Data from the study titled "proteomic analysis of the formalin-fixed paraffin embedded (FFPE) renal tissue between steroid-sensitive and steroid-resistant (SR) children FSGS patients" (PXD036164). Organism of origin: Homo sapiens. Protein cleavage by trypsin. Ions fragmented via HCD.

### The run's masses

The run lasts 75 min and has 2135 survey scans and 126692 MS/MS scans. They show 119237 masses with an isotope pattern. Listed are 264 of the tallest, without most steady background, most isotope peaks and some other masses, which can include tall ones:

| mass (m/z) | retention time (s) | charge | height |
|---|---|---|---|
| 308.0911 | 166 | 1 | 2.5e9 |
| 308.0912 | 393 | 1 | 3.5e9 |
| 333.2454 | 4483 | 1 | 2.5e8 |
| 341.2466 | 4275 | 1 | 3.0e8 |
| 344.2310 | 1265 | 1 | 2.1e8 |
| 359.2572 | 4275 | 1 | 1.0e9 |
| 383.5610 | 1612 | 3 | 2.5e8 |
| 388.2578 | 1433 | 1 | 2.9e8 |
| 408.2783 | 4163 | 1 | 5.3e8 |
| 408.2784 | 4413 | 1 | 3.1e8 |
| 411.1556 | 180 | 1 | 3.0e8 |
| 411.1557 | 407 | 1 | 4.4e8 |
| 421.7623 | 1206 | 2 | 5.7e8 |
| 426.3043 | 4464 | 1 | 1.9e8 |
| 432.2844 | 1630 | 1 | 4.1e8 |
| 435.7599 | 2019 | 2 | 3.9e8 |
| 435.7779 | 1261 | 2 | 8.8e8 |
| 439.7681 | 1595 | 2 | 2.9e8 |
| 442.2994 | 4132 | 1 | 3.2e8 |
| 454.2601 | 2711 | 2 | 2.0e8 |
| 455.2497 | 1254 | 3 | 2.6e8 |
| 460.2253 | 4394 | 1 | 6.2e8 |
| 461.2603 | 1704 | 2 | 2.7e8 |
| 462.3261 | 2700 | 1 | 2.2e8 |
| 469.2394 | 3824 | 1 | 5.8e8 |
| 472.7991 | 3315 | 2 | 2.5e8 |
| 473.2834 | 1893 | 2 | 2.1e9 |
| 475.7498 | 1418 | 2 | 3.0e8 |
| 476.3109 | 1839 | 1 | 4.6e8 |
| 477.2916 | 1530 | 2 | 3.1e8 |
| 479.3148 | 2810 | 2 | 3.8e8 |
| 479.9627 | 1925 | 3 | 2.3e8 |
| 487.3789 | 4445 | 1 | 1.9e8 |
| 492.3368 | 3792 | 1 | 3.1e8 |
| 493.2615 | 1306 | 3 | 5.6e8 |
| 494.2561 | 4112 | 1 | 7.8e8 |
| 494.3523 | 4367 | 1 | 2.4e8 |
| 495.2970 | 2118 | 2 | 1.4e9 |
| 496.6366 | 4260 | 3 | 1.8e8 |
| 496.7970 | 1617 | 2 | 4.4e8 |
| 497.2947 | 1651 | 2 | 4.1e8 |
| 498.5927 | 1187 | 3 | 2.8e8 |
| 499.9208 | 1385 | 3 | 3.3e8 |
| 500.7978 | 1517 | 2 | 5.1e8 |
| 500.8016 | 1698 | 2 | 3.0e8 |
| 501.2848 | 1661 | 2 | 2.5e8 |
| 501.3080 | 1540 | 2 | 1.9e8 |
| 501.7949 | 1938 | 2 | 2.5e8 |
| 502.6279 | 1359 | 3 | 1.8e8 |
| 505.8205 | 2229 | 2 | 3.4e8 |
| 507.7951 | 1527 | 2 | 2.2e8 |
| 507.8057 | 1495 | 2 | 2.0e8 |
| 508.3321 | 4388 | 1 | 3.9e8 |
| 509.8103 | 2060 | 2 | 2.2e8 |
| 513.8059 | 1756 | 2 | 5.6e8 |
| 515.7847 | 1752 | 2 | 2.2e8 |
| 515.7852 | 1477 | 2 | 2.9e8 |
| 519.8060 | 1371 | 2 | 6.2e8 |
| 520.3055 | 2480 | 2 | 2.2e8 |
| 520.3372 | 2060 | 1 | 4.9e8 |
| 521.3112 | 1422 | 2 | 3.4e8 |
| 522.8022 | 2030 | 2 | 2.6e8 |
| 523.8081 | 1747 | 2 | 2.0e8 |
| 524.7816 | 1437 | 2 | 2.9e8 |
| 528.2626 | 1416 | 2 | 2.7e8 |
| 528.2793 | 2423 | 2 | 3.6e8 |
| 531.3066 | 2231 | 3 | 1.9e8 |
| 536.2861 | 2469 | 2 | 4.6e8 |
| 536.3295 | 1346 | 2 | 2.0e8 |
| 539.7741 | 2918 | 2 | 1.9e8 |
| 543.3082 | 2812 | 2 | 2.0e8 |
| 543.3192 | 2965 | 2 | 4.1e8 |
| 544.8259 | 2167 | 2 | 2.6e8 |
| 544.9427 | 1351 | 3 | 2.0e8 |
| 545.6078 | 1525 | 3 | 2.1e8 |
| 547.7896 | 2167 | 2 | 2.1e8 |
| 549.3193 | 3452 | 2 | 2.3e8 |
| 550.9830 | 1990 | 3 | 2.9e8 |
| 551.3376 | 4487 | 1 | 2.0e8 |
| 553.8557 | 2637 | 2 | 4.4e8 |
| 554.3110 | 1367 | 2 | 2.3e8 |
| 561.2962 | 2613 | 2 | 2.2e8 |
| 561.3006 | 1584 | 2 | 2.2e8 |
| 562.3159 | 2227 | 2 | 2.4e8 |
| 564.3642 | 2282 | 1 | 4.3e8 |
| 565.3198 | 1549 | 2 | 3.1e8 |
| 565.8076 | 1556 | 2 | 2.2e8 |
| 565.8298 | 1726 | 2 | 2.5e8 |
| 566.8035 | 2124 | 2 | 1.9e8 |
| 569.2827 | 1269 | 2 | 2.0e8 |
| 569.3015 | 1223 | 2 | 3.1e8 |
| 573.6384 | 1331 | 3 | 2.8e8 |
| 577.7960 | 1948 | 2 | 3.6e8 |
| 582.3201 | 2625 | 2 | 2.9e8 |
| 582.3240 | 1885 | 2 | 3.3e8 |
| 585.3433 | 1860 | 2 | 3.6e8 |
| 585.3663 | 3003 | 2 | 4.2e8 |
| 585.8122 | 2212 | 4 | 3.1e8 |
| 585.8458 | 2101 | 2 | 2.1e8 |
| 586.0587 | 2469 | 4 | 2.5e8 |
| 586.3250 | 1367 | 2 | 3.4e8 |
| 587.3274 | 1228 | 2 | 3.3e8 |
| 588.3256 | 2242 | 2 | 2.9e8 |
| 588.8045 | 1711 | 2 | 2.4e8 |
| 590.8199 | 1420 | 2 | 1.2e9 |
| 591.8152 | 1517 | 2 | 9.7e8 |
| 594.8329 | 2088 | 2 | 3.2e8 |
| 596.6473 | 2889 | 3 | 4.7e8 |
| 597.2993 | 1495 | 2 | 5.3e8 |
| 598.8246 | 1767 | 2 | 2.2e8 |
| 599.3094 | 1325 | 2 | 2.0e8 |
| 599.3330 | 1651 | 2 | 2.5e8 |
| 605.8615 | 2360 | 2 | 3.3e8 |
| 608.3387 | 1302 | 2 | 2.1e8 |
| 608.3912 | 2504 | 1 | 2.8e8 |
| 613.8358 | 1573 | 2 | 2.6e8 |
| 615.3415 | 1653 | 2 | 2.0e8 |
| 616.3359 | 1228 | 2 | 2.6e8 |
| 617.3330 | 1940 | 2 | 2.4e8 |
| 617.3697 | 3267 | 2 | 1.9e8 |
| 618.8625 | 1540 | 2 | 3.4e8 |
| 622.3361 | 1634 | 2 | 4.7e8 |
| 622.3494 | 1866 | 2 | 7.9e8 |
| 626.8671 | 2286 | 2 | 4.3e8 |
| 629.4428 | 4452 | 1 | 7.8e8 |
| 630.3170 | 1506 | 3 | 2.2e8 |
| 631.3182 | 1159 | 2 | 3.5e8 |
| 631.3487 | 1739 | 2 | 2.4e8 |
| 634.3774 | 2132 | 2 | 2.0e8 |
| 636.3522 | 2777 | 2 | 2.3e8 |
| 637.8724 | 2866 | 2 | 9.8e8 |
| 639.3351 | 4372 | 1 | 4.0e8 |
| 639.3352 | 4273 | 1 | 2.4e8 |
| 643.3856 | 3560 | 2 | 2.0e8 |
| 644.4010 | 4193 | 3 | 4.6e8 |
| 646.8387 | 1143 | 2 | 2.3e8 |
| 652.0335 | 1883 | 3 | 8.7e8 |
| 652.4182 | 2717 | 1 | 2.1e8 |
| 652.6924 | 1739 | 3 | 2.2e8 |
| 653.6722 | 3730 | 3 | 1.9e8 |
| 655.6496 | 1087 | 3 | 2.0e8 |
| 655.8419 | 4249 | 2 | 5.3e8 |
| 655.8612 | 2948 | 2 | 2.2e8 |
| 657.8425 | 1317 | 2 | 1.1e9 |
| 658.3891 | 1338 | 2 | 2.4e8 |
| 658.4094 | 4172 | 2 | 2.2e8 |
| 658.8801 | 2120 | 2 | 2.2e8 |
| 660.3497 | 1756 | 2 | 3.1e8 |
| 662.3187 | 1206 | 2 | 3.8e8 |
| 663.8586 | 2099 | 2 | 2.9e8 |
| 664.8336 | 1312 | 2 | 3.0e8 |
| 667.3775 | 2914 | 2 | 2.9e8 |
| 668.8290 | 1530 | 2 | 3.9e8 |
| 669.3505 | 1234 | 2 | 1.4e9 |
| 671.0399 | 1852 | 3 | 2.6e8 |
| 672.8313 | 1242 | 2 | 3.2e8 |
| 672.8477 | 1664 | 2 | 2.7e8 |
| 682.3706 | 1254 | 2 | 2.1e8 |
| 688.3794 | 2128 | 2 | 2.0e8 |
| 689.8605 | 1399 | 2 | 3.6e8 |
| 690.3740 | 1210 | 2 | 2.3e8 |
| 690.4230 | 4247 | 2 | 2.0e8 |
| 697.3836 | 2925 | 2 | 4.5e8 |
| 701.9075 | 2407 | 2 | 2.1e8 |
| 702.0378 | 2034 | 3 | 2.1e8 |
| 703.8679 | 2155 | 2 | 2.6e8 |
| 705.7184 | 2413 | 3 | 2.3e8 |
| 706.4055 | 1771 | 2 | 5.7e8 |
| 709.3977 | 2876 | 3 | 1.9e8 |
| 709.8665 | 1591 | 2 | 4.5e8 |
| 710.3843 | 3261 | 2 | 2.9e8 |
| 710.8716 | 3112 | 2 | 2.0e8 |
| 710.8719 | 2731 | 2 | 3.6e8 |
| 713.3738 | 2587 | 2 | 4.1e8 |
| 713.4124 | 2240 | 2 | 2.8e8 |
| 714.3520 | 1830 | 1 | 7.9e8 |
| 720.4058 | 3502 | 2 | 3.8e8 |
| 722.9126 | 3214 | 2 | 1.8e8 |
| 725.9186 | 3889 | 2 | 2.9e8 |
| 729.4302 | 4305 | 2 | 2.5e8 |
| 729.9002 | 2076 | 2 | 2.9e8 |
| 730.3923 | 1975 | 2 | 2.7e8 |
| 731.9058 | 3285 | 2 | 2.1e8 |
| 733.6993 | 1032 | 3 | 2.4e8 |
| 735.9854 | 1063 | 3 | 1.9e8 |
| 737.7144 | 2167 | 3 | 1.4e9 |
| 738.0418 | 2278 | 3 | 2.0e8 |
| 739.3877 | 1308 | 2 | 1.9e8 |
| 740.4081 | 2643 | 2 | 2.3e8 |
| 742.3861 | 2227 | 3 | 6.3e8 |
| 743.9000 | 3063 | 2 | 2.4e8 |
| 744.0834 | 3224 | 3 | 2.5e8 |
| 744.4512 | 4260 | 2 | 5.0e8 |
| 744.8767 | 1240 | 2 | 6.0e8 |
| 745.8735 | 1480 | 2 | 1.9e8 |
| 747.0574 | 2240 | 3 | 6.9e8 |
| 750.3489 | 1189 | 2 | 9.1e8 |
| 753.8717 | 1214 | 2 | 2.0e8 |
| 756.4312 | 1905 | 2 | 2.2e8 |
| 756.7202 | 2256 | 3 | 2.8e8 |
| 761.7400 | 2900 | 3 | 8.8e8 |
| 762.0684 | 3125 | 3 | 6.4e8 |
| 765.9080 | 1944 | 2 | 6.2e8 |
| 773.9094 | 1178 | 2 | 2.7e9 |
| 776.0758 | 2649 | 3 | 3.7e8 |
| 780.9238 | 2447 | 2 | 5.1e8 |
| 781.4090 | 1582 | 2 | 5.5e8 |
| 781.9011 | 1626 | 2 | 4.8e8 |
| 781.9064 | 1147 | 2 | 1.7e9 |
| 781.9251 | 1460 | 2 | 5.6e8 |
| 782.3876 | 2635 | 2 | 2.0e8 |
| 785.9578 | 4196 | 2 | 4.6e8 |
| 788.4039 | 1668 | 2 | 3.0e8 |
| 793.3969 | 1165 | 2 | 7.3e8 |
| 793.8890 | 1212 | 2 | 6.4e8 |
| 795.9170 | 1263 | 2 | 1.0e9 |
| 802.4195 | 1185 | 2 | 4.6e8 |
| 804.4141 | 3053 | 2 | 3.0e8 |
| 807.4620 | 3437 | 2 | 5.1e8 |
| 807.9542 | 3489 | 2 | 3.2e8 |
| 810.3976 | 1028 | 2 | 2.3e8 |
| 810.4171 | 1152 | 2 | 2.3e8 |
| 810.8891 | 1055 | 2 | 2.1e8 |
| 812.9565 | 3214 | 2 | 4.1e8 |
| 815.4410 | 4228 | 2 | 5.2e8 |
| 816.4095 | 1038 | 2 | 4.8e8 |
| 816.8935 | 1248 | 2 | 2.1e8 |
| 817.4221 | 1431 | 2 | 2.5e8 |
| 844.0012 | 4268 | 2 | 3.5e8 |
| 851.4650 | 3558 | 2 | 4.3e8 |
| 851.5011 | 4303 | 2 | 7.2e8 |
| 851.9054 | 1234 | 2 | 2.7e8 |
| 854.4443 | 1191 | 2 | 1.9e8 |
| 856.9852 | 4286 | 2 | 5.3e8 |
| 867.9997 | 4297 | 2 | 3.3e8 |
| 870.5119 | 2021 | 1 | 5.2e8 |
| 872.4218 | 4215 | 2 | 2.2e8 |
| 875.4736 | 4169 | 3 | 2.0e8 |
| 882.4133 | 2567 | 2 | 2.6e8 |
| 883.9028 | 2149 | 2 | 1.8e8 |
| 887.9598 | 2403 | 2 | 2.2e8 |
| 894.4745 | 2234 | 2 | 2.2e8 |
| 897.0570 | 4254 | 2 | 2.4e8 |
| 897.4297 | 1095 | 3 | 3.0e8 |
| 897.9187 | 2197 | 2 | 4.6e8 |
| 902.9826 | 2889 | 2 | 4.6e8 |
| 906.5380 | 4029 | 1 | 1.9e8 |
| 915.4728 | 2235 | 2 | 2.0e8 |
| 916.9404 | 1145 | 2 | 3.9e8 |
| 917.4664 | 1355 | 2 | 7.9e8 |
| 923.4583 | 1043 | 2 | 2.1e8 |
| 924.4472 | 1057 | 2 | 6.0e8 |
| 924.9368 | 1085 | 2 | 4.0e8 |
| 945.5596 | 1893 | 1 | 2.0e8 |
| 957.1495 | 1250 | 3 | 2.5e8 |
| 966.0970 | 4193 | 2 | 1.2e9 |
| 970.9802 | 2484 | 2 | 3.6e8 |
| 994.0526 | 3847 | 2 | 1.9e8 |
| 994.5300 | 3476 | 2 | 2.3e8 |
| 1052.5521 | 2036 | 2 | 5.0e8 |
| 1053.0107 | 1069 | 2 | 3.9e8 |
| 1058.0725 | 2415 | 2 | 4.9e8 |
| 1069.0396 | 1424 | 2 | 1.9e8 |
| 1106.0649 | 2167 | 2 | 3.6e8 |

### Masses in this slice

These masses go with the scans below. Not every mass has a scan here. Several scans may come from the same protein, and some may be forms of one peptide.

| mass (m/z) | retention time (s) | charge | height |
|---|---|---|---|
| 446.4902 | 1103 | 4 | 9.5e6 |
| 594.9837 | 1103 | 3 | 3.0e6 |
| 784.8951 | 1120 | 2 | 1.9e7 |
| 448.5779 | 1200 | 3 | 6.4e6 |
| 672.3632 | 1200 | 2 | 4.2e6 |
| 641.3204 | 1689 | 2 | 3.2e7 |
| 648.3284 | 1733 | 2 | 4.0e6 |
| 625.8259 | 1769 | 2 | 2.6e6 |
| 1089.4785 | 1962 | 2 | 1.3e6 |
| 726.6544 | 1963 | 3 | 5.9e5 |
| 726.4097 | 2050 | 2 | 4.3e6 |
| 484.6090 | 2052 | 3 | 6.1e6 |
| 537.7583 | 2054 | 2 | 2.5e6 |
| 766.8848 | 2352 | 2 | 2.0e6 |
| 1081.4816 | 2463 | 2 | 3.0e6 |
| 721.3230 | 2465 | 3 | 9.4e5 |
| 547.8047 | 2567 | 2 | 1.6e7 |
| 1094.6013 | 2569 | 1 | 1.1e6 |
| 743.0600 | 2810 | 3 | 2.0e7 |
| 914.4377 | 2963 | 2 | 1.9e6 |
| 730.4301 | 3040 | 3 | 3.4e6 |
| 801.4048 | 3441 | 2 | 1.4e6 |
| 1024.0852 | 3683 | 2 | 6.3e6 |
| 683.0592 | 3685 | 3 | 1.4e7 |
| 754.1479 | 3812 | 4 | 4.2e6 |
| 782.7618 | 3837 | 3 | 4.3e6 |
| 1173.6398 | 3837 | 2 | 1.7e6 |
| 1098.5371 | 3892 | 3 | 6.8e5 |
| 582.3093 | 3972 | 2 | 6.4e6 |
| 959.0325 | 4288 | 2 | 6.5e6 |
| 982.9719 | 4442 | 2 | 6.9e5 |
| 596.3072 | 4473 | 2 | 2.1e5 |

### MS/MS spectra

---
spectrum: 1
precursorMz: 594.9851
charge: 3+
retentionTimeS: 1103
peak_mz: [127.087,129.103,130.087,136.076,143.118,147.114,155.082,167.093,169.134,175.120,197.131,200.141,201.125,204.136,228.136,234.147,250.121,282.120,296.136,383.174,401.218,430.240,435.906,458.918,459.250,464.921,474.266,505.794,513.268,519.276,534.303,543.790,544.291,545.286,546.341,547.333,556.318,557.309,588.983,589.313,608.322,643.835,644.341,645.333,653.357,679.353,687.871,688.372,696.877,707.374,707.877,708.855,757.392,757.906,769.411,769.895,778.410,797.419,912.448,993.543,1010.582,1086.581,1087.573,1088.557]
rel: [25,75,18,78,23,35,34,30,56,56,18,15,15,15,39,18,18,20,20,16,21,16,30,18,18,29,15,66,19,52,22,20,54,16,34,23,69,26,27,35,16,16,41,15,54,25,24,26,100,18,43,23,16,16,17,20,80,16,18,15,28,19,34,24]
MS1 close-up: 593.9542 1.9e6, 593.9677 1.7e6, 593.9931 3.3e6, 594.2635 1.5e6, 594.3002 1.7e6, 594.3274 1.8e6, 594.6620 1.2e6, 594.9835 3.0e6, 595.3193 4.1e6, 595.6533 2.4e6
Candidate peptides:
1) GGIYSH(cam)TPVSLGRPER - good, 90%
Labelled peaks: Imm-Y (136.076) | internal PV-CO (169.134) | y1 (175.120) | internal PV (197.131) | a3 (200.141) | internal SL (201.125) | b3 (228.136) | internal SH(cam) (282.120) | internal H(cam)T (296.136) | y3 (401.218) | y9++ (505.794) | y13+++ (519.276) | y10++ (556.318) | precursor-H2O+++ (588.983) | precursor-NH3+++ (589.313) | y11++ (653.357) | y12-H2O++ (687.871) | y12-H2O++ isotope (688.372) | y12++ (696.877) | y13-NH3++ (769.895) | y13++ (778.410) | y9 (1010.582)

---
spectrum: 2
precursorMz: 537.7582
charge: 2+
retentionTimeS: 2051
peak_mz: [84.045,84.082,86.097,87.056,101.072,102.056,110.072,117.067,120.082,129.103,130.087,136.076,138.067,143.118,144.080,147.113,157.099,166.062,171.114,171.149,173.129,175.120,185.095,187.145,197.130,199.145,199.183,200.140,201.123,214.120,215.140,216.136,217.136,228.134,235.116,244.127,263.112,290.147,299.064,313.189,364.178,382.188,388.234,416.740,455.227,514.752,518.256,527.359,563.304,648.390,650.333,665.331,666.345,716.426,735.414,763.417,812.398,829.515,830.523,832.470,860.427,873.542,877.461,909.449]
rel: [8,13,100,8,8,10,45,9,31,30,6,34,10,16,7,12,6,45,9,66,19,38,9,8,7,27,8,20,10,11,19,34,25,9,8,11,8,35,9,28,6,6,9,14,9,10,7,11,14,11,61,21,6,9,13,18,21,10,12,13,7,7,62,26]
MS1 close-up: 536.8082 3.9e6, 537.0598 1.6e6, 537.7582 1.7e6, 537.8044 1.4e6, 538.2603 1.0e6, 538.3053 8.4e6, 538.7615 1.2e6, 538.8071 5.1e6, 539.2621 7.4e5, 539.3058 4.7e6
Candidate peptides:
1) (fo)-HPFFLDDR - good, 85%
2) other - speculative, 15%
Labelled peaks: Imm-L/I (86.097) | Imm-H (110.072) | Imm-F (120.082) | a1 (138.067) | b1 (166.062) | y1 (175.120) | b2 (263.112) | y2 (290.147) | a3 (382.188) | y7++ (455.227) | y4 (518.256) | y5 (665.331) | y6 (812.398) | y7 (909.449)

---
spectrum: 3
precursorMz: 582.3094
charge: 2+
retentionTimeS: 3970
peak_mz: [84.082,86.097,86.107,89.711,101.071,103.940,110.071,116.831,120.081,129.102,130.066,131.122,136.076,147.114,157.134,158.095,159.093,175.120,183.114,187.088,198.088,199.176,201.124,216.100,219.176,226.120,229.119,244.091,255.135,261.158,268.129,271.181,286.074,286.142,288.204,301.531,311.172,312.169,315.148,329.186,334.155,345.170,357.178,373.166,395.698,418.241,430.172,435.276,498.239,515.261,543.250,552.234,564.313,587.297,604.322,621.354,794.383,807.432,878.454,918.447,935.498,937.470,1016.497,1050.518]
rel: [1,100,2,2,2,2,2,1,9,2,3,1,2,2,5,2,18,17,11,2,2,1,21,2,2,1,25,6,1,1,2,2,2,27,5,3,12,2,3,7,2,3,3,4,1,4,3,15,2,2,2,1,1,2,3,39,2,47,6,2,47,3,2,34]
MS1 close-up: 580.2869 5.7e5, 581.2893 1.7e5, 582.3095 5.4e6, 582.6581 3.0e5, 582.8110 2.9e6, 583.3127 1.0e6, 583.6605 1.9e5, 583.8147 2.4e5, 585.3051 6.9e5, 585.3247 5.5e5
Candidate peptides:
1) LDGAWWFLR - firm, 99%
Labelled peaks: Imm-L/I (86.097) | Imm-F (120.081) | y1-NH3 (158.095) | Imm-W (159.093) | y1 (175.120) | a2 (201.124) | b2 (229.119) | b3-H2O (268.129) | y2-NH3 (271.181) | b3 (286.142) | y2 (288.204) | internal GAW (315.148) | a4 (329.186) | internal WF (334.155) | internal WW-CO (345.170) | b4 (357.178) | internal WW (373.166) | y3-NH3 (418.241) | internal DGAW (430.172) | y3 (435.276) | y4-NH3 (604.322) | y4 (621.354) | y5 (807.432) | y7 (935.498) | y8 (1050.518)

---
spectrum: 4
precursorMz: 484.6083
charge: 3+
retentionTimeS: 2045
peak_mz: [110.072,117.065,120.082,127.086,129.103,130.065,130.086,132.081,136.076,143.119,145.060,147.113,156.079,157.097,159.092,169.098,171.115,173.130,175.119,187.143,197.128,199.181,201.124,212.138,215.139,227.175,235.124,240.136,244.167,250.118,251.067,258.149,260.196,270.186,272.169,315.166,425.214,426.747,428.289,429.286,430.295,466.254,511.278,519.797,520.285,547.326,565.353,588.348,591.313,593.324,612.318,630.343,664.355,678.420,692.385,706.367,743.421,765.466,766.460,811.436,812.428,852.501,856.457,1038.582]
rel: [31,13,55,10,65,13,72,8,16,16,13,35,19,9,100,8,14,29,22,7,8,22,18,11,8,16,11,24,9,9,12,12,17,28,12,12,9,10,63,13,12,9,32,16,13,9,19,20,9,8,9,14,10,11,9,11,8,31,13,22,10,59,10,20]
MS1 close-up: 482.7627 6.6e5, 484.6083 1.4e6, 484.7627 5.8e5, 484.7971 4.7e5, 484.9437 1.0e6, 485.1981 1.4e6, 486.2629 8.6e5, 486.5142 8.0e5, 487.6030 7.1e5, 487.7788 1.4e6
Candidate peptides:
1) GSLGVWSSIHPALK - firm, 99%
Labelled peaks: Imm-H (110.072) | a2 (117.065) | y1-H2O (129.103) | y1-NH3 (130.086) | internal LG-CO (143.119) | b2 (145.060) | y1 (147.113) | internal GV (157.097) | Imm-W (159.092) | internal PA (169.098) | internal LG (171.115) | internal SL-CO (173.130) | internal SL (201.124) | b3-H2O (240.136) | b3 (258.149) | y2 (260.196) | b4 (315.166) | internal SSIH (425.214) | y8++ (426.747) | y4 (428.289) | y9-NH3++ (511.278) | y9++ (519.797) | y5 (565.353) | y6 (678.420) | y7 (765.466) | y8 (852.501) | y9 (1038.582)

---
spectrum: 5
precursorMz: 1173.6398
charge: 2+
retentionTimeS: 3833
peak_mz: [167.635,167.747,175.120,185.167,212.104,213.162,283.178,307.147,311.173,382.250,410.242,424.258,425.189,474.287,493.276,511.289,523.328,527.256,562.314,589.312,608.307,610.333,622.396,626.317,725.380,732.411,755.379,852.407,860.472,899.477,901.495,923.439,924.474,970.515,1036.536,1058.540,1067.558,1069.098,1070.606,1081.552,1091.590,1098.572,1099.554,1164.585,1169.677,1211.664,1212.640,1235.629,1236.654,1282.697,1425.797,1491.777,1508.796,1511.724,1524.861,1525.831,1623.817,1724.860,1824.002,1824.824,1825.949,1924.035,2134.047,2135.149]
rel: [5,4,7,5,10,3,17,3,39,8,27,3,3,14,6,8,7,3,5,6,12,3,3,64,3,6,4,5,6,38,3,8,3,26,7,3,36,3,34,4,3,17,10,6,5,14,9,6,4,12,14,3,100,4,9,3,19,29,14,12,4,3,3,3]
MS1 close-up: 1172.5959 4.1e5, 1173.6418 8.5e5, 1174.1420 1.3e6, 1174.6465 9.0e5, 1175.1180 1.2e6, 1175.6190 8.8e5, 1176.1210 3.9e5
Candidate peptides:
1) IVPGGVVTDPEALQAPNVDWLR - firm, 99%
Labelled peaks: y1 (175.120) | a2 (185.167) | internal PN (212.104) | b2 (213.162) | internal PNV (311.173) | internal LQAP (410.242) | b5 (424.258) | y3 (474.287) | internal PGGVVT (511.289) | b6 (523.328) | y4 (589.312) | b7 (622.396) | y7 (899.477) | y8 (970.515) | y20-H2O++ (1058.540) | y20++ (1067.558) | y9-NH3 (1081.552) | y9 (1098.572) | y10 (1211.664) | y11 (1282.697) | y13-NH3 (1491.777) | y13 (1508.796) | y14 (1623.817) | y15 (1724.860)

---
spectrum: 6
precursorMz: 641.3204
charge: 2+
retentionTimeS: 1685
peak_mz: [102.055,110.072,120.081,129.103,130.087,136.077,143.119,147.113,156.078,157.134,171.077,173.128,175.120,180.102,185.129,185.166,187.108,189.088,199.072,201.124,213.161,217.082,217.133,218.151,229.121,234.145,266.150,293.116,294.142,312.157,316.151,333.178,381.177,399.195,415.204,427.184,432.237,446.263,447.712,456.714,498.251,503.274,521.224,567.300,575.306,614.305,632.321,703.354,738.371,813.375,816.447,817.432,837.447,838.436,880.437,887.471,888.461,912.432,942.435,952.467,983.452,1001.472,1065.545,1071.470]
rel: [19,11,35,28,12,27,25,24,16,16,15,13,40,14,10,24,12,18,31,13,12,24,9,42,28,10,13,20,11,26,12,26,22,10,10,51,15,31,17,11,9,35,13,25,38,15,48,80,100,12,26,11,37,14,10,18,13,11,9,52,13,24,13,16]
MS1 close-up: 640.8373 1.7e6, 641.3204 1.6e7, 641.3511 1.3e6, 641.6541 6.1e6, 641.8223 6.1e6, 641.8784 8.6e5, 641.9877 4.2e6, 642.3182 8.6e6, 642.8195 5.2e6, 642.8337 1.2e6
Candidate peptides:
1) ESLDVYELDAK - firm, 99%
Labelled peaks: a1 (102.055) | y1-H2O (129.103) | y1-NH3 (130.087) | Imm-Y (136.077) | y1 (147.113) | a2 (189.088) | b2-H2O (199.072) | y2-NH3 (201.124) | b2 (217.082) | y2 (218.151) | internal LD (229.121) | internal YE (293.116) | b3-H2O (312.157) | y3-NH3 (316.151) | y3 (333.178) | b4-H2O (427.184) | y4 (446.263) | internal YELD (521.224) | y5 (575.306) | y6 (738.371) | y8 (952.467) | y9 (1065.545)

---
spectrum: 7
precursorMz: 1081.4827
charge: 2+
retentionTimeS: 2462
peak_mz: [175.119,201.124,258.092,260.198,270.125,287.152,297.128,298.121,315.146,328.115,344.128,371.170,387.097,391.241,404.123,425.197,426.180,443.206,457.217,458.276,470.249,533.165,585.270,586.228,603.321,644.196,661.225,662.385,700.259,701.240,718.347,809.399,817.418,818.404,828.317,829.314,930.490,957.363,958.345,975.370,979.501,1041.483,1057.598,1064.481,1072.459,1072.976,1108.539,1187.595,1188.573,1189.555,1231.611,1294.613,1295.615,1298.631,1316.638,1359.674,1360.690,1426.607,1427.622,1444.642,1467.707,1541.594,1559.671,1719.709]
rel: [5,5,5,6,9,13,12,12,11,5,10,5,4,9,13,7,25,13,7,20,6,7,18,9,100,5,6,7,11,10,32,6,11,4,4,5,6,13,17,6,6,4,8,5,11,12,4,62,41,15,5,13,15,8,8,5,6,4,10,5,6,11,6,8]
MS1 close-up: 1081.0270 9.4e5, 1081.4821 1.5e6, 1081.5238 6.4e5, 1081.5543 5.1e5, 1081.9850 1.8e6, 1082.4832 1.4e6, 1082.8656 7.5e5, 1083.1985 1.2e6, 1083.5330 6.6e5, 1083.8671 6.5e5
Candidate peptides:
1) QWQC(cam)DQEPC(cam)LVDPDMIK - firm, 99%
Labelled peaks: internal PC(cam) (258.092) | y2 (260.198) | a2 (287.152) | b2-NH3 (298.121) | b2 (315.146) | internal DPD (328.115) | internal PDM (344.128) | y3 (391.241) | internal QC(cam)D (404.123) | b3-H2O (425.197) | b3-NH3 (426.180) | b3 (443.206) | internal PDMI (457.217) | internal PC(cam)LV (470.249) | internal C(cam)DQE (533.165) | internal PC(cam)LVD (585.270) | y5 (603.321) | b5-H2O (700.259) | b5-NH3 (701.240) | y6 (718.347) | y7 (817.418) | b6-H2O (828.317) | y8 (930.490) | b7-H2O (957.363) | b7-NH3 (958.345) | b7 (975.370) | precursor-H2O++ (1072.459) | precursor-NH3++ (1072.976) | y10 (1187.595) | y11-H2O (1298.631) | y11 (1316.638) | b11-H2O (1426.607)

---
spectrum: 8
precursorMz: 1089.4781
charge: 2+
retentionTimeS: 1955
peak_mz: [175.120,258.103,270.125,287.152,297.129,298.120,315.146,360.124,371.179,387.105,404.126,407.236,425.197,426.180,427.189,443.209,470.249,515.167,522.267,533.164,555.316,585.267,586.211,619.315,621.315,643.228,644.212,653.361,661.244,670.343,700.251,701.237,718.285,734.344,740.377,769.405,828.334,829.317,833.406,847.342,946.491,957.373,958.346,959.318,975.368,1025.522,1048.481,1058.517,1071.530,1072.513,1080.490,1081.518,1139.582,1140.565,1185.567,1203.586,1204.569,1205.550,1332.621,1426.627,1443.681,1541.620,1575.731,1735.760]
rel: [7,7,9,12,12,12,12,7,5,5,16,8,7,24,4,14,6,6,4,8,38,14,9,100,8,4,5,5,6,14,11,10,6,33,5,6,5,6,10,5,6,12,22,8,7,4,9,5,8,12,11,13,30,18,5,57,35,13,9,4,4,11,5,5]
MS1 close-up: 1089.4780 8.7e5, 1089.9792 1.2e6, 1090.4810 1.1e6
Against scan 7, this peptide measures about 15.99 Da heavier. The peaks in common include that scan's b2, b3 and b7. Shifted by that mass: scan 7's y3 to 407.236, y5 to 619.315, y6 to 734.344, y7 to 833.406, y8 to 946.491.
Candidate peptides:
1) QWQC(cam)DQEPC(cam)LVDPDM(ox)IK - firm, 99%
Labelled peaks: a2 (287.152) | b2-H2O (297.129) | b2-NH3 (298.120) | b2 (315.146) | internal PDM(ox) (360.124) | internal PC(cam)L (371.179) | internal QC(cam)D (404.126) | y3 (407.236) | b3-H2O (425.197) | b3-NH3 (426.180) | internal VDPD (427.189) | b3 (443.209) | internal PC(cam)LV (470.249) | y4 (522.267) | y5-CH4SO (555.316) | b4-NH3 (586.211) | y5 (619.315) | y6-CH4SO (670.343) | b5-H2O (700.251) | b5-NH3 (701.237) | y6 (734.344) | y7 (833.406) | y8 (946.491) | b7-H2O (957.373) | b7-NH3 (958.346) | b7 (975.368) | precursor-H2O++ (1080.490) | y10-CH4SO (1139.582) | y10-H2O (1185.567) | y10 (1203.586) | y11 (1332.621) | y12-NH3 (1443.681) | b12-H2O (1541.620) | y13 (1575.731) | y14 (1735.760)

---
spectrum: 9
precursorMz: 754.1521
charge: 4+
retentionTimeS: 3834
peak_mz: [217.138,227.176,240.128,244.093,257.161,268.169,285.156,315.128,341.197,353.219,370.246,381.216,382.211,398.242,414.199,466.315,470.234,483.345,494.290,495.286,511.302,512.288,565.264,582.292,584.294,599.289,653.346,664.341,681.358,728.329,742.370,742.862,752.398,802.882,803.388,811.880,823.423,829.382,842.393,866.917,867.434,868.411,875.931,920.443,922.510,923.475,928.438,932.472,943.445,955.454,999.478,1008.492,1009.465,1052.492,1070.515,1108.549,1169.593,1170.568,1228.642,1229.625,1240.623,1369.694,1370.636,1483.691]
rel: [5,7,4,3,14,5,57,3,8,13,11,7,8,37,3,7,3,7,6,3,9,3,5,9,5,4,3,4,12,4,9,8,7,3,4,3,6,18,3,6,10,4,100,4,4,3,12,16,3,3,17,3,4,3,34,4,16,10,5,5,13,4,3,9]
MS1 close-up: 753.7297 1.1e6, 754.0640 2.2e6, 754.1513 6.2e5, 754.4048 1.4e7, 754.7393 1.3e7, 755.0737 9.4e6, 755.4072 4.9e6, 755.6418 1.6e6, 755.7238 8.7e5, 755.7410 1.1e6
Candidate peptides:
1) NLAVNPQGGNTGMVGGSVPVFDEIILSTAR - tentative, 40%
2) other - tentative, 60%
Labelled peaks: a4 (370.246) | b4-NH3 (381.216) | b4 (398.242) | b5 (512.288)

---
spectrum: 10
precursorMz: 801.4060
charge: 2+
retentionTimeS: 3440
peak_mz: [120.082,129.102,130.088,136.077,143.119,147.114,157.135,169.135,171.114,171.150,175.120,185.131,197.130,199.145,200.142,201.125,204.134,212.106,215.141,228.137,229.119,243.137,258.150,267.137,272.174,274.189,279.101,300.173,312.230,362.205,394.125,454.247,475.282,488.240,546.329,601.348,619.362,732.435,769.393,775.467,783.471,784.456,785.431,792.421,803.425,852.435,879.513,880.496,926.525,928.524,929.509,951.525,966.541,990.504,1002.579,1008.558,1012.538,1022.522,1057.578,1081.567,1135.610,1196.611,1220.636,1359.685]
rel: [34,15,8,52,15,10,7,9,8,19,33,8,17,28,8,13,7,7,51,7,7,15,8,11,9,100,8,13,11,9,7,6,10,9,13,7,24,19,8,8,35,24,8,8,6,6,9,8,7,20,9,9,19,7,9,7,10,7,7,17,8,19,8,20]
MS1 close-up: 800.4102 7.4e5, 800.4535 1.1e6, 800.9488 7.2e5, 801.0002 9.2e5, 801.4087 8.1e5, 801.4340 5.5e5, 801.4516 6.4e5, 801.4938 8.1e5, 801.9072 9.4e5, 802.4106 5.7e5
Candidate peptides:
1) EIYDDSFIRPVTF - firm, 99%
Labelled peaks: Imm-F (120.082) | Imm-Y (136.077) | a2 (215.141) | b2 (243.137) | y2 (267.137) | internal YDD (394.125) | y5-H2O (601.348) | y5 (619.362) | y6 (732.435) | y7 (879.513) | y8 (966.541) | y9 (1081.567) | y10 (1196.611) | y11 (1359.685)

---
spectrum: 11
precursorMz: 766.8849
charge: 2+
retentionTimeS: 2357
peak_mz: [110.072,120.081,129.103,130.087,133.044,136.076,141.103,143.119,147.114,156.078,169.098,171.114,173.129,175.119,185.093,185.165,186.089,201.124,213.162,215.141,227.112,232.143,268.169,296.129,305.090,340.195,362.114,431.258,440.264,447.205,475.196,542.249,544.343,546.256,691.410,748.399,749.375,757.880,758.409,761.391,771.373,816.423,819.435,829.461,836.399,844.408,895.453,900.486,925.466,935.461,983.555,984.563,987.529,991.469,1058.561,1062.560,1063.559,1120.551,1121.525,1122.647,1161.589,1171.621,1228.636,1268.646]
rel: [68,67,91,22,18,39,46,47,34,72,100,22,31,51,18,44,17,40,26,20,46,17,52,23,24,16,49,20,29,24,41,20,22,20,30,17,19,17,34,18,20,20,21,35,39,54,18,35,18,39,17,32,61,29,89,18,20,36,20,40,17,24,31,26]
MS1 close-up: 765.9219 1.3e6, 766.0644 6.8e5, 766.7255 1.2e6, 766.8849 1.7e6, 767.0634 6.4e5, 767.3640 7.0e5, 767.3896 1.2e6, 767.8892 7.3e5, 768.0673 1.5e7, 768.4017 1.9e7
Candidate peptides:
1) (cam)-C(cam)SGIASAAAAAVEAAR - fair, 70%
2) other - speculative, 30%
Labelled peaks: Imm-C(cam) (133.044) | y1 (175.119) | b2 (305.090) | b3 (362.114) | b4 (475.196) | precursor-H2O++ (757.880) | y8 (758.409) | y9 (829.461) | y10 (900.486) | y11 (987.529) | y12 (1058.561) | y13 (1171.621)

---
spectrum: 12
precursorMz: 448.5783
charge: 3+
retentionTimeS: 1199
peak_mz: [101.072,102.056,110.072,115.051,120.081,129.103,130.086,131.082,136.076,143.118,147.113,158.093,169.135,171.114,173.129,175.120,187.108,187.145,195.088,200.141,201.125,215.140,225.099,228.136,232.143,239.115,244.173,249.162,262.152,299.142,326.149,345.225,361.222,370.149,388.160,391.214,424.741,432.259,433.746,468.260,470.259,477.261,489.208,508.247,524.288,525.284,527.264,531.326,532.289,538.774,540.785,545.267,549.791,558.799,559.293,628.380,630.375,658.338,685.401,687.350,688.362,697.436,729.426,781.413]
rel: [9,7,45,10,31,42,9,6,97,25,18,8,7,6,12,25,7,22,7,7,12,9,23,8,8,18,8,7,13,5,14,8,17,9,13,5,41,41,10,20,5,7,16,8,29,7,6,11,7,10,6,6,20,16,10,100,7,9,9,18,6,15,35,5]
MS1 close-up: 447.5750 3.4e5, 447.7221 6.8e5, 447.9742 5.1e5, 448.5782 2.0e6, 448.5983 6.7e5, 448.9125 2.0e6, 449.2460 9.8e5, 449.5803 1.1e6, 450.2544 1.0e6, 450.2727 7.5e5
Against scan 1, this peptide measures about 439.22 Da lighter. Shared peaks include scan 1's b3 and y1. Moved by the same mass, divided by the ion's charge: that scan's y11++ to 433.746 (y8++ here), y12++ to 477.261 (y9++ here), y13++ to 558.799 (y10++ here).
Candidate peptides:
1) GGIYSHTPVSLGR - firm, 99%
Labelled peaks: Imm-H (110.072) | b2 (115.051) | Imm-Y (136.076) | internal GI-CO (143.118) | y1-NH3 (158.093) | internal GI (171.114) | internal SL-CO (173.129) | y1 (175.120) | internal VS (187.108) | a3 (200.141) | internal SL (201.125) | internal SH (225.099) | b3 (228.136) | y2 (232.143) | internal HT (239.115) | b6-H2O++ (299.142) | internal SHT (326.149) | y3 (345.225) | internal YSH-H2O (370.149) | internal YSH (388.160) | y8-H2O++ (424.741) | y4 (432.259) | y8++ (433.746) | y9-H2O++ (468.260) | y9++ (477.261) | internal YSHT (489.208) | y5 (531.326) | y10-H2O++ (549.791) | y10++ (558.799) | y6 (628.380) | y7 (729.426)

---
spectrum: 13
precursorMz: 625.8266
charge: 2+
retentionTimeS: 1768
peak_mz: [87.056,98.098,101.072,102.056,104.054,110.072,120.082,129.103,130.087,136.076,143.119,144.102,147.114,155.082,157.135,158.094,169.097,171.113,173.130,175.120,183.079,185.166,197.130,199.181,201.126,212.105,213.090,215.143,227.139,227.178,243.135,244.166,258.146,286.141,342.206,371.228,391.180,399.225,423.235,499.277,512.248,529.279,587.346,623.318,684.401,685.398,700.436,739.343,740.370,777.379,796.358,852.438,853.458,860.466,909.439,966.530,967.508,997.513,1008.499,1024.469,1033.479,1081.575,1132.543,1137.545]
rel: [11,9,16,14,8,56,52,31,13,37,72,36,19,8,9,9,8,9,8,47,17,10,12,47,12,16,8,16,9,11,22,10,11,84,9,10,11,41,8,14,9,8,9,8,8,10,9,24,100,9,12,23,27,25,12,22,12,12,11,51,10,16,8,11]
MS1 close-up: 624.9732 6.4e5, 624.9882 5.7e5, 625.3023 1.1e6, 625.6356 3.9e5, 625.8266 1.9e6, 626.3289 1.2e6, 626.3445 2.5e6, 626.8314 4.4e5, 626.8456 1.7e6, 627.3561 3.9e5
Candidate peptides:
1) (fo)-GPAHC(cam)LLLGER - tentative, 50%
2) other - tentative, 50%
Labelled peaks: Imm-E (102.056) | Imm-H (110.072) | a2 (155.082) | y1-NH3 (158.094) | y1 (175.120) | b2 (183.079) | y6-NH3++ (342.206) | b4 (391.180) | y5 (587.346) | y6 (700.436) | b7 (777.379) | y7 (860.466) | y8 (997.513)

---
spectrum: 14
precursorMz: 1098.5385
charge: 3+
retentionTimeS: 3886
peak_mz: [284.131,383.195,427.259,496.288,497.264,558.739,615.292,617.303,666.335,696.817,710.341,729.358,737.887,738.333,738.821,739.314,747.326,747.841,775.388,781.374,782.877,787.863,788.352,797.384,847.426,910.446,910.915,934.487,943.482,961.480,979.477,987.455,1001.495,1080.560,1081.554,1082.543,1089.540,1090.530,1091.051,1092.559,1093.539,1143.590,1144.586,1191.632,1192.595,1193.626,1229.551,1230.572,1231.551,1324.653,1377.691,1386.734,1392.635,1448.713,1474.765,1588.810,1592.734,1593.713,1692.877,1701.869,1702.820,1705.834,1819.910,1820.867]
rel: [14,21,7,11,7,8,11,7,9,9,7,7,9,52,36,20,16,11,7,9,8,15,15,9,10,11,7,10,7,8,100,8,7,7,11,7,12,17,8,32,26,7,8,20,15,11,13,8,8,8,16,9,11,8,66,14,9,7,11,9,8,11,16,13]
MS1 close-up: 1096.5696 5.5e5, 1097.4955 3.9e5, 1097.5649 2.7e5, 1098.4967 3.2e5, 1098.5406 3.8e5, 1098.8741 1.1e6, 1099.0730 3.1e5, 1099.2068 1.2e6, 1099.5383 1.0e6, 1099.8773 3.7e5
Candidate peptides:
1) PSSSVM(ox)NMHEIYTVLNPGEVLPTAFEASEK - tentative, 55%
2) PSSSVMNM(ox)HEIYTVLNPGEVLPTAFEASEK - speculative, 25%
3) P(ox)SSSVMNMHEIYTVLNPGEVLPTAFEASEK - speculative, 10%
Too few site-determining ions to place the modification firmly.
Labelled peaks for the leading candidate: internal PGEV (383.195) | y6 (710.341) | y14-NH3++ (729.358) | y14++ (737.887) | b13-H2O++ (738.333) | b13-NH3++ (738.821) | b13++ (747.326) | y7 (781.374) | b14-H2O++ (787.863) | b14-NH3++ (788.352) | y9-H2O (961.480) | y9 (979.477) | b18++ (987.455) | y20-H2O++ (1080.560) | y10 (1092.559) | y11 (1191.632) | b11 (1229.551) | y13 (1377.691) | y14 (1474.765) | y15 (1588.810) | b14 (1592.734) | y16 (1701.869)

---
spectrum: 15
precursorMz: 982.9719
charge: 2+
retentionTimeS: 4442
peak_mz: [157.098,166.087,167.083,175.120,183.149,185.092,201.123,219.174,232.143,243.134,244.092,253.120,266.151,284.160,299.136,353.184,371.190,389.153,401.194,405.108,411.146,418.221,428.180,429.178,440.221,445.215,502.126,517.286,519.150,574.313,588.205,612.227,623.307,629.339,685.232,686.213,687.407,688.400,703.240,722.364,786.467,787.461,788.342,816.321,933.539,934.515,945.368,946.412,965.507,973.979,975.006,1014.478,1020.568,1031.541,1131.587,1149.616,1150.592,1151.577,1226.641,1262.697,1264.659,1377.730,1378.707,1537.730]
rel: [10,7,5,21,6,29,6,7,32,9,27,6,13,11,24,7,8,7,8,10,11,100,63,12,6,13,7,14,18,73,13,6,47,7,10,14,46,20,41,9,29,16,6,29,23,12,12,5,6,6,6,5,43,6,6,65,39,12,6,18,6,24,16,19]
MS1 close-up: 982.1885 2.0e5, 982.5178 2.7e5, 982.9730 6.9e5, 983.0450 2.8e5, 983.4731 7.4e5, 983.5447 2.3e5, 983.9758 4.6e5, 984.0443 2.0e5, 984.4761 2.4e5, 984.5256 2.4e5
Candidate peptides:
1) (fo)-GVNEC(cam)DIESFVLGVWGR - good, 85%
2) other - speculative, 15%
Labelled peaks: a2 (157.098) | b2-H2O (167.083) | y1 (175.120) | b2 (185.092) | y2 (232.143) | internal IE (243.134) | b3 (299.136) | internal C(cam)DI (389.153) | y3-NH3 (401.194) | internal EC(cam)D (405.108) | b4-NH3 (411.146) | y3 (418.221) | b4 (428.180) | y4 (517.286) | internal NEC(cam)D (519.150) | y5 (574.313) | b5 (588.205) | b6-H2O (685.232) | b6-NH3 (686.213) | y6 (687.407) | b6 (703.240) | y7 (786.467) | b7 (816.321) | y8 (933.539) | b8 (945.368) | precursor-H2O++ (973.979) | y9 (1020.568) | y10-H2O (1131.587) | y10 (1149.616) | y11 (1262.697) | y12 (1377.730) | y13 (1537.730)

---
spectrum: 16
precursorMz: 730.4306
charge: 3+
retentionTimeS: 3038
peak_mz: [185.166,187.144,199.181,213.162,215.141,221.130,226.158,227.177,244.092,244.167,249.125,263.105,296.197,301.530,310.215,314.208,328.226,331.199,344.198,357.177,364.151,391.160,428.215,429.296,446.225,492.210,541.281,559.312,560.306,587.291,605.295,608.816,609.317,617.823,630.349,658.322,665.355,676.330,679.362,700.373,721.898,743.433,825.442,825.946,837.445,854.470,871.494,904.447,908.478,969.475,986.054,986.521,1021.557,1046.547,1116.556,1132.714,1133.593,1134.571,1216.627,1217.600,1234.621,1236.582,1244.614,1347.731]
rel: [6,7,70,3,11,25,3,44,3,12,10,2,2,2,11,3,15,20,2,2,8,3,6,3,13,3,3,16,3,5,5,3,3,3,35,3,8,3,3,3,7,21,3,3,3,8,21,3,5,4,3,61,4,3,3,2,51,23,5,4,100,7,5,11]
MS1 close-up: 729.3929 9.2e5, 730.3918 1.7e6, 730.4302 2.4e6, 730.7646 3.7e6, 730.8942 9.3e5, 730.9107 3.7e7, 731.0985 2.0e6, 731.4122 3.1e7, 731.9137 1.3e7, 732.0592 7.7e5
Candidate peptides:
1) LVTLISQQATLLASNEAFK(me)K - speculative, 25%
2) LVTLISQQATLLASNE(me)AFKK - speculative, 10%
3) other - fair, 65%
Too few site-determining ions to place the modification firmly.
Labelled peaks for the leading candidate: a2 (185.166) | b2 (213.162) | b3-H2O (296.197) | b3 (314.208) | y8-NH3++ (446.225) | y10-NH3++ (559.312) | y15++ (825.442) | y15++ isotope (825.946) | y7 (837.445) | y8 (908.478) | y9 (1021.557)

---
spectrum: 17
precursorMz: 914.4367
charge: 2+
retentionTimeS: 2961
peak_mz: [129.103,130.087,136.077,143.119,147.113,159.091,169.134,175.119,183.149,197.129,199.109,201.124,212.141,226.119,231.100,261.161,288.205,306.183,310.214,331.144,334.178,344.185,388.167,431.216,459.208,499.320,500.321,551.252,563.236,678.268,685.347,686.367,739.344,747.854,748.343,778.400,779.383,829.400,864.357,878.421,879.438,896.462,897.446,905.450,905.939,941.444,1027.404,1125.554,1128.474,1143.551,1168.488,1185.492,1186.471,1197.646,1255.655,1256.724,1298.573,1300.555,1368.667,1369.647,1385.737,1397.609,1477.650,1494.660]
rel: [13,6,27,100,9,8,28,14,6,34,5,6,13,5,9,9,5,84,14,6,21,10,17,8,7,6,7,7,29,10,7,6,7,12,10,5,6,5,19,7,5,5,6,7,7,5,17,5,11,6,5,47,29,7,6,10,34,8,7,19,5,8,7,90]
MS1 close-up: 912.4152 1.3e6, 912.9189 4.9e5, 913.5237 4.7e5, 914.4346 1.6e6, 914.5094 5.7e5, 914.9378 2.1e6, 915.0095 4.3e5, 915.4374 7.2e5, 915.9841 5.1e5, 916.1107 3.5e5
Candidate peptides:
1) (cam)-IYPVLGTYWDNC(cam)NR - fair, 65%
2) other - speculative, 35%
Labelled peaks: Imm-Y (136.077) | a1 (143.119) | Imm-W (159.091) | internal PV-CO (169.134) | y1 (175.119) | internal PV (197.129) | a2 (306.183) | internal PVL (310.214) | b2 (334.178) | y4 (563.236) | y5 (678.268) | y12-NH3++ (739.344) | y12++ (747.854) | y6 (864.357) | precursor-NH3++ (905.939) | y7 (1027.404) | y8 (1128.474) | y9 (1185.492) | y10 (1298.573) | y11 (1397.609) | y12-NH3 (1477.650) | y12 (1494.660)

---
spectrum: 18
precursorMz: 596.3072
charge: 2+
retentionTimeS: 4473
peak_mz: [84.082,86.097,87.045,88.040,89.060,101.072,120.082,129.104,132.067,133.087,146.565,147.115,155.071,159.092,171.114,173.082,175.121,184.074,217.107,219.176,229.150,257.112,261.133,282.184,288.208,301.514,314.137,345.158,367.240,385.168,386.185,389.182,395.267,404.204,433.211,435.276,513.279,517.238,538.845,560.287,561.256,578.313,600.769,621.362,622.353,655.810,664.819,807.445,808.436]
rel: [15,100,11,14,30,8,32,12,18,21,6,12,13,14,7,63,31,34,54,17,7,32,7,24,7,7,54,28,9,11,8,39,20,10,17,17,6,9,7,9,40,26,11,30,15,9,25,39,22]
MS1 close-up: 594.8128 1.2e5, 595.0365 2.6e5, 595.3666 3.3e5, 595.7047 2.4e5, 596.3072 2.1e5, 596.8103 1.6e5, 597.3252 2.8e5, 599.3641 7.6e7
Relative to scan 3, this peptide measures about 28.00 Da heavier. Shared peaks include scan 3's y1, y2, y3, y4 and y5. Shifted by that mass: scan 3's b2 to 257.112, b3 to 314.137, b4 to 385.168.
Candidate peptides:
1) (fo)-LDGAWWFLR - good, 90%
Labelled peaks: Imm-L/I (86.097) | Imm-D (88.040) | Imm-F (120.082) | Imm-W (159.092) | y1 (175.121) | b2 (257.112) | y2 (288.208) | b3 (314.137) | b4 (385.168) | y3 (435.276) | y8-NH3++ (517.238) | y4 (621.362) | y5 (807.445)

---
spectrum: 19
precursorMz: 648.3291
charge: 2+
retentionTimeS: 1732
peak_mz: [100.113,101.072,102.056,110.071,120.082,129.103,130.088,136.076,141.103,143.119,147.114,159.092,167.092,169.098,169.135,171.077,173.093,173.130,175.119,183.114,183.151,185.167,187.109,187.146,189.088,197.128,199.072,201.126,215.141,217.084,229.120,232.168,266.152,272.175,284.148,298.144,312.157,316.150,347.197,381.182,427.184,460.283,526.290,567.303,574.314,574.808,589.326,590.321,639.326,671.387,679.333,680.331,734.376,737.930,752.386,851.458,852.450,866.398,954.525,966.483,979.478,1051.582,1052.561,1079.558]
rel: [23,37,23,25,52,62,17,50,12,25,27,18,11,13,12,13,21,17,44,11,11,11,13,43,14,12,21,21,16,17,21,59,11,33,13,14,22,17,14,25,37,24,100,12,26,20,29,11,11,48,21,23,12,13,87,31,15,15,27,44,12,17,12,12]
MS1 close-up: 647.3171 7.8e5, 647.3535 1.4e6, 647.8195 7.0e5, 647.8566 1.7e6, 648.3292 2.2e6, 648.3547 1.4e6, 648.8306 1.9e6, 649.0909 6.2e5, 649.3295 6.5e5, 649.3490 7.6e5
Candidate peptides: unassigned

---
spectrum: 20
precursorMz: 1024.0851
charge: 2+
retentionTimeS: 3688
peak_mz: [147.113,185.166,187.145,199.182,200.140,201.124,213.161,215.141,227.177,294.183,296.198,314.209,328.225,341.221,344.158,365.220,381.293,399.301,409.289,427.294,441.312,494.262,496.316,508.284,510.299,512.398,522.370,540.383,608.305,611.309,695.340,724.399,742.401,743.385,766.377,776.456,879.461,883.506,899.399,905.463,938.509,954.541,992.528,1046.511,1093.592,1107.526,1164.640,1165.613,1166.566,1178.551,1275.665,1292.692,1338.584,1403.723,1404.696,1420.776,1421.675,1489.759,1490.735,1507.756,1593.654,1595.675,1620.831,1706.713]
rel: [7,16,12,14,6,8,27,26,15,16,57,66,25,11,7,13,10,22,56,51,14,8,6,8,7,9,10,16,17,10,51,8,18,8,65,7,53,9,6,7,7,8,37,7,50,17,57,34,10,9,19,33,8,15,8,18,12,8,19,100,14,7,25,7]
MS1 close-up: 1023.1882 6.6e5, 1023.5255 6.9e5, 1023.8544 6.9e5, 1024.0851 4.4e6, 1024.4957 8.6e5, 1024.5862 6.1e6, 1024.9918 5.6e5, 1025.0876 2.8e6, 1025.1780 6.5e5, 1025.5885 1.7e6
Candidate peptides:
1) LVTLISQQATLLASNEAFK - firm, 99%
Labelled peaks: y1 (147.113) | a2 (185.166) | internal TL-CO (187.145) | internal LI-CO (199.182) | internal VT (201.124) | b2 (213.161) | internal TL (215.141) | internal LI (227.177) | y2 (294.183) | b3-H2O (296.198) | b3 (314.209) | internal TLI (328.225) | internal SQQ (344.158) | y3 (365.220) | a4 (399.301) | b4 (427.294) | y4 (494.262) | b5-H2O (522.370) | b5 (540.383) | y5 (608.305) | y6 (695.340) | y7 (766.377) | y8 (879.461) | y10 (1093.592) | y11 (1164.640) | y12-NH3 (1275.665) | y12 (1292.692) | y13-NH3 (1403.723) | y14-H2O (1489.759)

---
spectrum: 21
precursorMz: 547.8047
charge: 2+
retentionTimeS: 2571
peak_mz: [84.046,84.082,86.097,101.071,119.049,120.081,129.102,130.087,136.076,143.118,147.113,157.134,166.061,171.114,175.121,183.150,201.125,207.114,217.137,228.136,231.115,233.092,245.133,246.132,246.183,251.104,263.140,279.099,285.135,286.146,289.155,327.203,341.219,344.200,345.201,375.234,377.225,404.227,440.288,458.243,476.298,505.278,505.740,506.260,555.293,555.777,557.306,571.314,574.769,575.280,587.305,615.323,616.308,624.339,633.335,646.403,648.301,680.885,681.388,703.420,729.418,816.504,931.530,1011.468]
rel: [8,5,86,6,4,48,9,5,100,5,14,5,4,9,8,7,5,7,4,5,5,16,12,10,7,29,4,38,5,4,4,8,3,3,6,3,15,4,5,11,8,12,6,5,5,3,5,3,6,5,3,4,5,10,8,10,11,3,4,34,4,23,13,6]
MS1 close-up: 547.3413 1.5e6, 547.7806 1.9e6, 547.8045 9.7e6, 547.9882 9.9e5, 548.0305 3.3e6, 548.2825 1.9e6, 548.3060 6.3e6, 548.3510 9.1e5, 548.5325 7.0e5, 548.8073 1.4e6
Candidate peptides:
1) YDLGGLVMVK - firm, 99%
Labelled peaks: Imm-K-NH3 (84.082) | Imm-L/I (86.097) | y1-H2O (129.102) | y1-NH3 (130.087) | Imm-Y (136.076) | internal LG-CO (143.118) | y1 (147.113) | internal LG (171.114) | internal LGG (228.136) | internal VM (231.115) | y2 (246.183) | a2 (251.104) | b2 (279.099) | internal GGLV (327.203) | internal LGGL (341.219) | internal LVM (344.200) | y3 (377.225) | y4 (476.298) | y6 (646.403) | y7 (703.420) | y8 (816.504) | y9 (931.530)

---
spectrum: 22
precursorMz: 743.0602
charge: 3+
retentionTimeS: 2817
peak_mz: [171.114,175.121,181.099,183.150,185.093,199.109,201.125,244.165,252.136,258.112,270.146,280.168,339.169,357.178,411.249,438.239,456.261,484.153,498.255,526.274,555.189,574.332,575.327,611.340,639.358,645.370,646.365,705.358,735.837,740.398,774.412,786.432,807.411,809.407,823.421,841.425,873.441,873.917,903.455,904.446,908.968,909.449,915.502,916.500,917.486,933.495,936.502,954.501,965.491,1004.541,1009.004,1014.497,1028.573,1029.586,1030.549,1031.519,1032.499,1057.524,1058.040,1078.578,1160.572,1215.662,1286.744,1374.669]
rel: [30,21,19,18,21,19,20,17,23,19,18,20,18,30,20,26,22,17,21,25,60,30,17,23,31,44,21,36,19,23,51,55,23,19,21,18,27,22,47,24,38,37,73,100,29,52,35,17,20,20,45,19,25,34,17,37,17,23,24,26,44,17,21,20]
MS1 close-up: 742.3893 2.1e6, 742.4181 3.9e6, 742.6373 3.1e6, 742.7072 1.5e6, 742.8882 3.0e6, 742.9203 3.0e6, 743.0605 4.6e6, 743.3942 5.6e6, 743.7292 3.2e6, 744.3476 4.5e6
Candidate peptides:
1) IPSLAELETIEQEEASSRPK - firm, 99%
Labelled peaks: a2 (183.150) | y2 (244.165) | b3-H2O (280.168) | internal PSLAE (498.255) | y5 (574.332) | b6 (611.340) | y6 (645.370) | y19+++ (705.358) | y7 (774.412) | y15++ (873.441) | y8 (903.455) | y16++ (908.968) | b9-H2O (936.502) | b9 (954.501) | y17++ (965.491) | y18++ (1009.004) | y9-NH3 (1014.497) | y9 (1031.519) | b19-NH3++ (1032.499) | y19++ (1057.524) | y10 (1160.572) | y12 (1374.669)

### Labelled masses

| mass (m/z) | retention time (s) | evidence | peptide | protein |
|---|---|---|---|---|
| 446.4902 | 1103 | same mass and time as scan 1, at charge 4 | GGIYSH(cam)TPVSLGRPER | TINAGL1 |
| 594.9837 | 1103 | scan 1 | GGIYSH(cam)TPVSLGRPER | TINAGL1 |
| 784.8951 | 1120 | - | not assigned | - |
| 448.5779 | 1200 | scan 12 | GGIYSHTPVSLGR | TINAGL1 |
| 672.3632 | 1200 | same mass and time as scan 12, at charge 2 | GGIYSHTPVSLGR | TINAGL1 |
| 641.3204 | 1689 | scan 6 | ESLDVYELDAK | ASAH1 |
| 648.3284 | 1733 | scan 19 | not assigned | - |
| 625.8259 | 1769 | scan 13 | (fo)-GPAHC(cam)LLLGER (uncertain) | QPRT, if the peptide is right |
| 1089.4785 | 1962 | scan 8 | QWQC(cam)DQEPC(cam)LVDPDM(ox)IK | TINAGL1 |
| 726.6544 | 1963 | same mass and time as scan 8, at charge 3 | QWQC(cam)DQEPC(cam)LVDPDM(ox)IK | TINAGL1 |
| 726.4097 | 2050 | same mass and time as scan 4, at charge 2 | GSLGVWSSIHPALK | SLC6A19 |
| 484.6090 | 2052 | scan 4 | GSLGVWSSIHPALK | SLC6A19 |
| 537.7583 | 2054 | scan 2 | (fo)-HPFFLDDR | ASAH1 |
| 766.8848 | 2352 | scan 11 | (cam)-C(cam)SGIASAAAAAVEAAR (uncertain) | QPRT, if the peptide is right |
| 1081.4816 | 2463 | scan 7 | QWQC(cam)DQEPC(cam)LVDPDMIK | TINAGL1 |
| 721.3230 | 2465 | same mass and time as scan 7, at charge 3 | QWQC(cam)DQEPC(cam)LVDPDMIK | TINAGL1 |
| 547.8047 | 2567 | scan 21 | YDLGGLVMVK | QPRT |
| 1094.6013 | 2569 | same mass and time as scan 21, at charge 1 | YDLGGLVMVK | QPRT |
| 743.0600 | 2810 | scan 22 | IPSLAELETIEQEEASSRPK | SLC6A19 |
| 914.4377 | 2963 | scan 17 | (cam)-IYPVLGTYWDNC(cam)NR (uncertain) | TINAGL1, if the peptide is right |
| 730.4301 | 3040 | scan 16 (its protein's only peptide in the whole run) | LVTLISQQATLLASNEAFK(me)K (only a guess) | BCAP31, if the peptide is right (rests on one peptide) |
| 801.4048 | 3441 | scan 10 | EIYDDSFIRPVTF | UGGT1 |
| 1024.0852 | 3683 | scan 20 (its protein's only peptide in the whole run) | LVTLISQQATLLASNEAFK | BCAP31 (rests on one peptide) |
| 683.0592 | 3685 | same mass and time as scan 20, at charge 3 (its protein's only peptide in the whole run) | LVTLISQQATLLASNEAFK | BCAP31 (rests on one peptide) |
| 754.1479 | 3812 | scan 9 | NLAVNPQGGNTGMVGGSVPVFDEIILSTAR (only a guess) | D2HGDH, if the peptide is right |
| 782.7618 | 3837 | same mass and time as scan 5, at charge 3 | IVPGGVVTDPEALQAPNVDWLR | D2HGDH |
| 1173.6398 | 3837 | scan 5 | IVPGGVVTDPEALQAPNVDWLR | D2HGDH |
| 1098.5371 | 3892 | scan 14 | PSSSVM(ox)NMHEIYTVLNPGEVLPTAFEASEK (site uncertain) | TINAGL1 |
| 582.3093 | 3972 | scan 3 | LDGAWWFLR | TINAGL1 |
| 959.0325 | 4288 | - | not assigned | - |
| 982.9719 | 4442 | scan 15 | (fo)-GVNEC(cam)DIESFVLGVWGR | TINAGL1 |
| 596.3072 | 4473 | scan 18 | (fo)-LDGAWWFLR | TINAGL1 |

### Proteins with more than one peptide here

- Scans 1, 3, 7, 8, 12, 14, 15 and 18: 6 peptides of Tubulointerstitial nephritis antigen-like (TINAGL1, Q9GZM7). These scans cover residues 132-148, 183-212, 275-283, 378-393 and 442-458 of its 467 residues. Scan 17 may belong here too.
- Scans 2 and 6: 2 peptides of Acid ceramidase (ASAH1, Q13510). These scans cover residues 300-310 and 326-333 of its 395 residues.
- Scans 4 and 22: 2 peptides of Sodium-dependent neutral amino acid transporter B(0)AT1 (SLC6A19, Q695T7). These scans cover residues 15-34 and 99-112 of its 634 residues.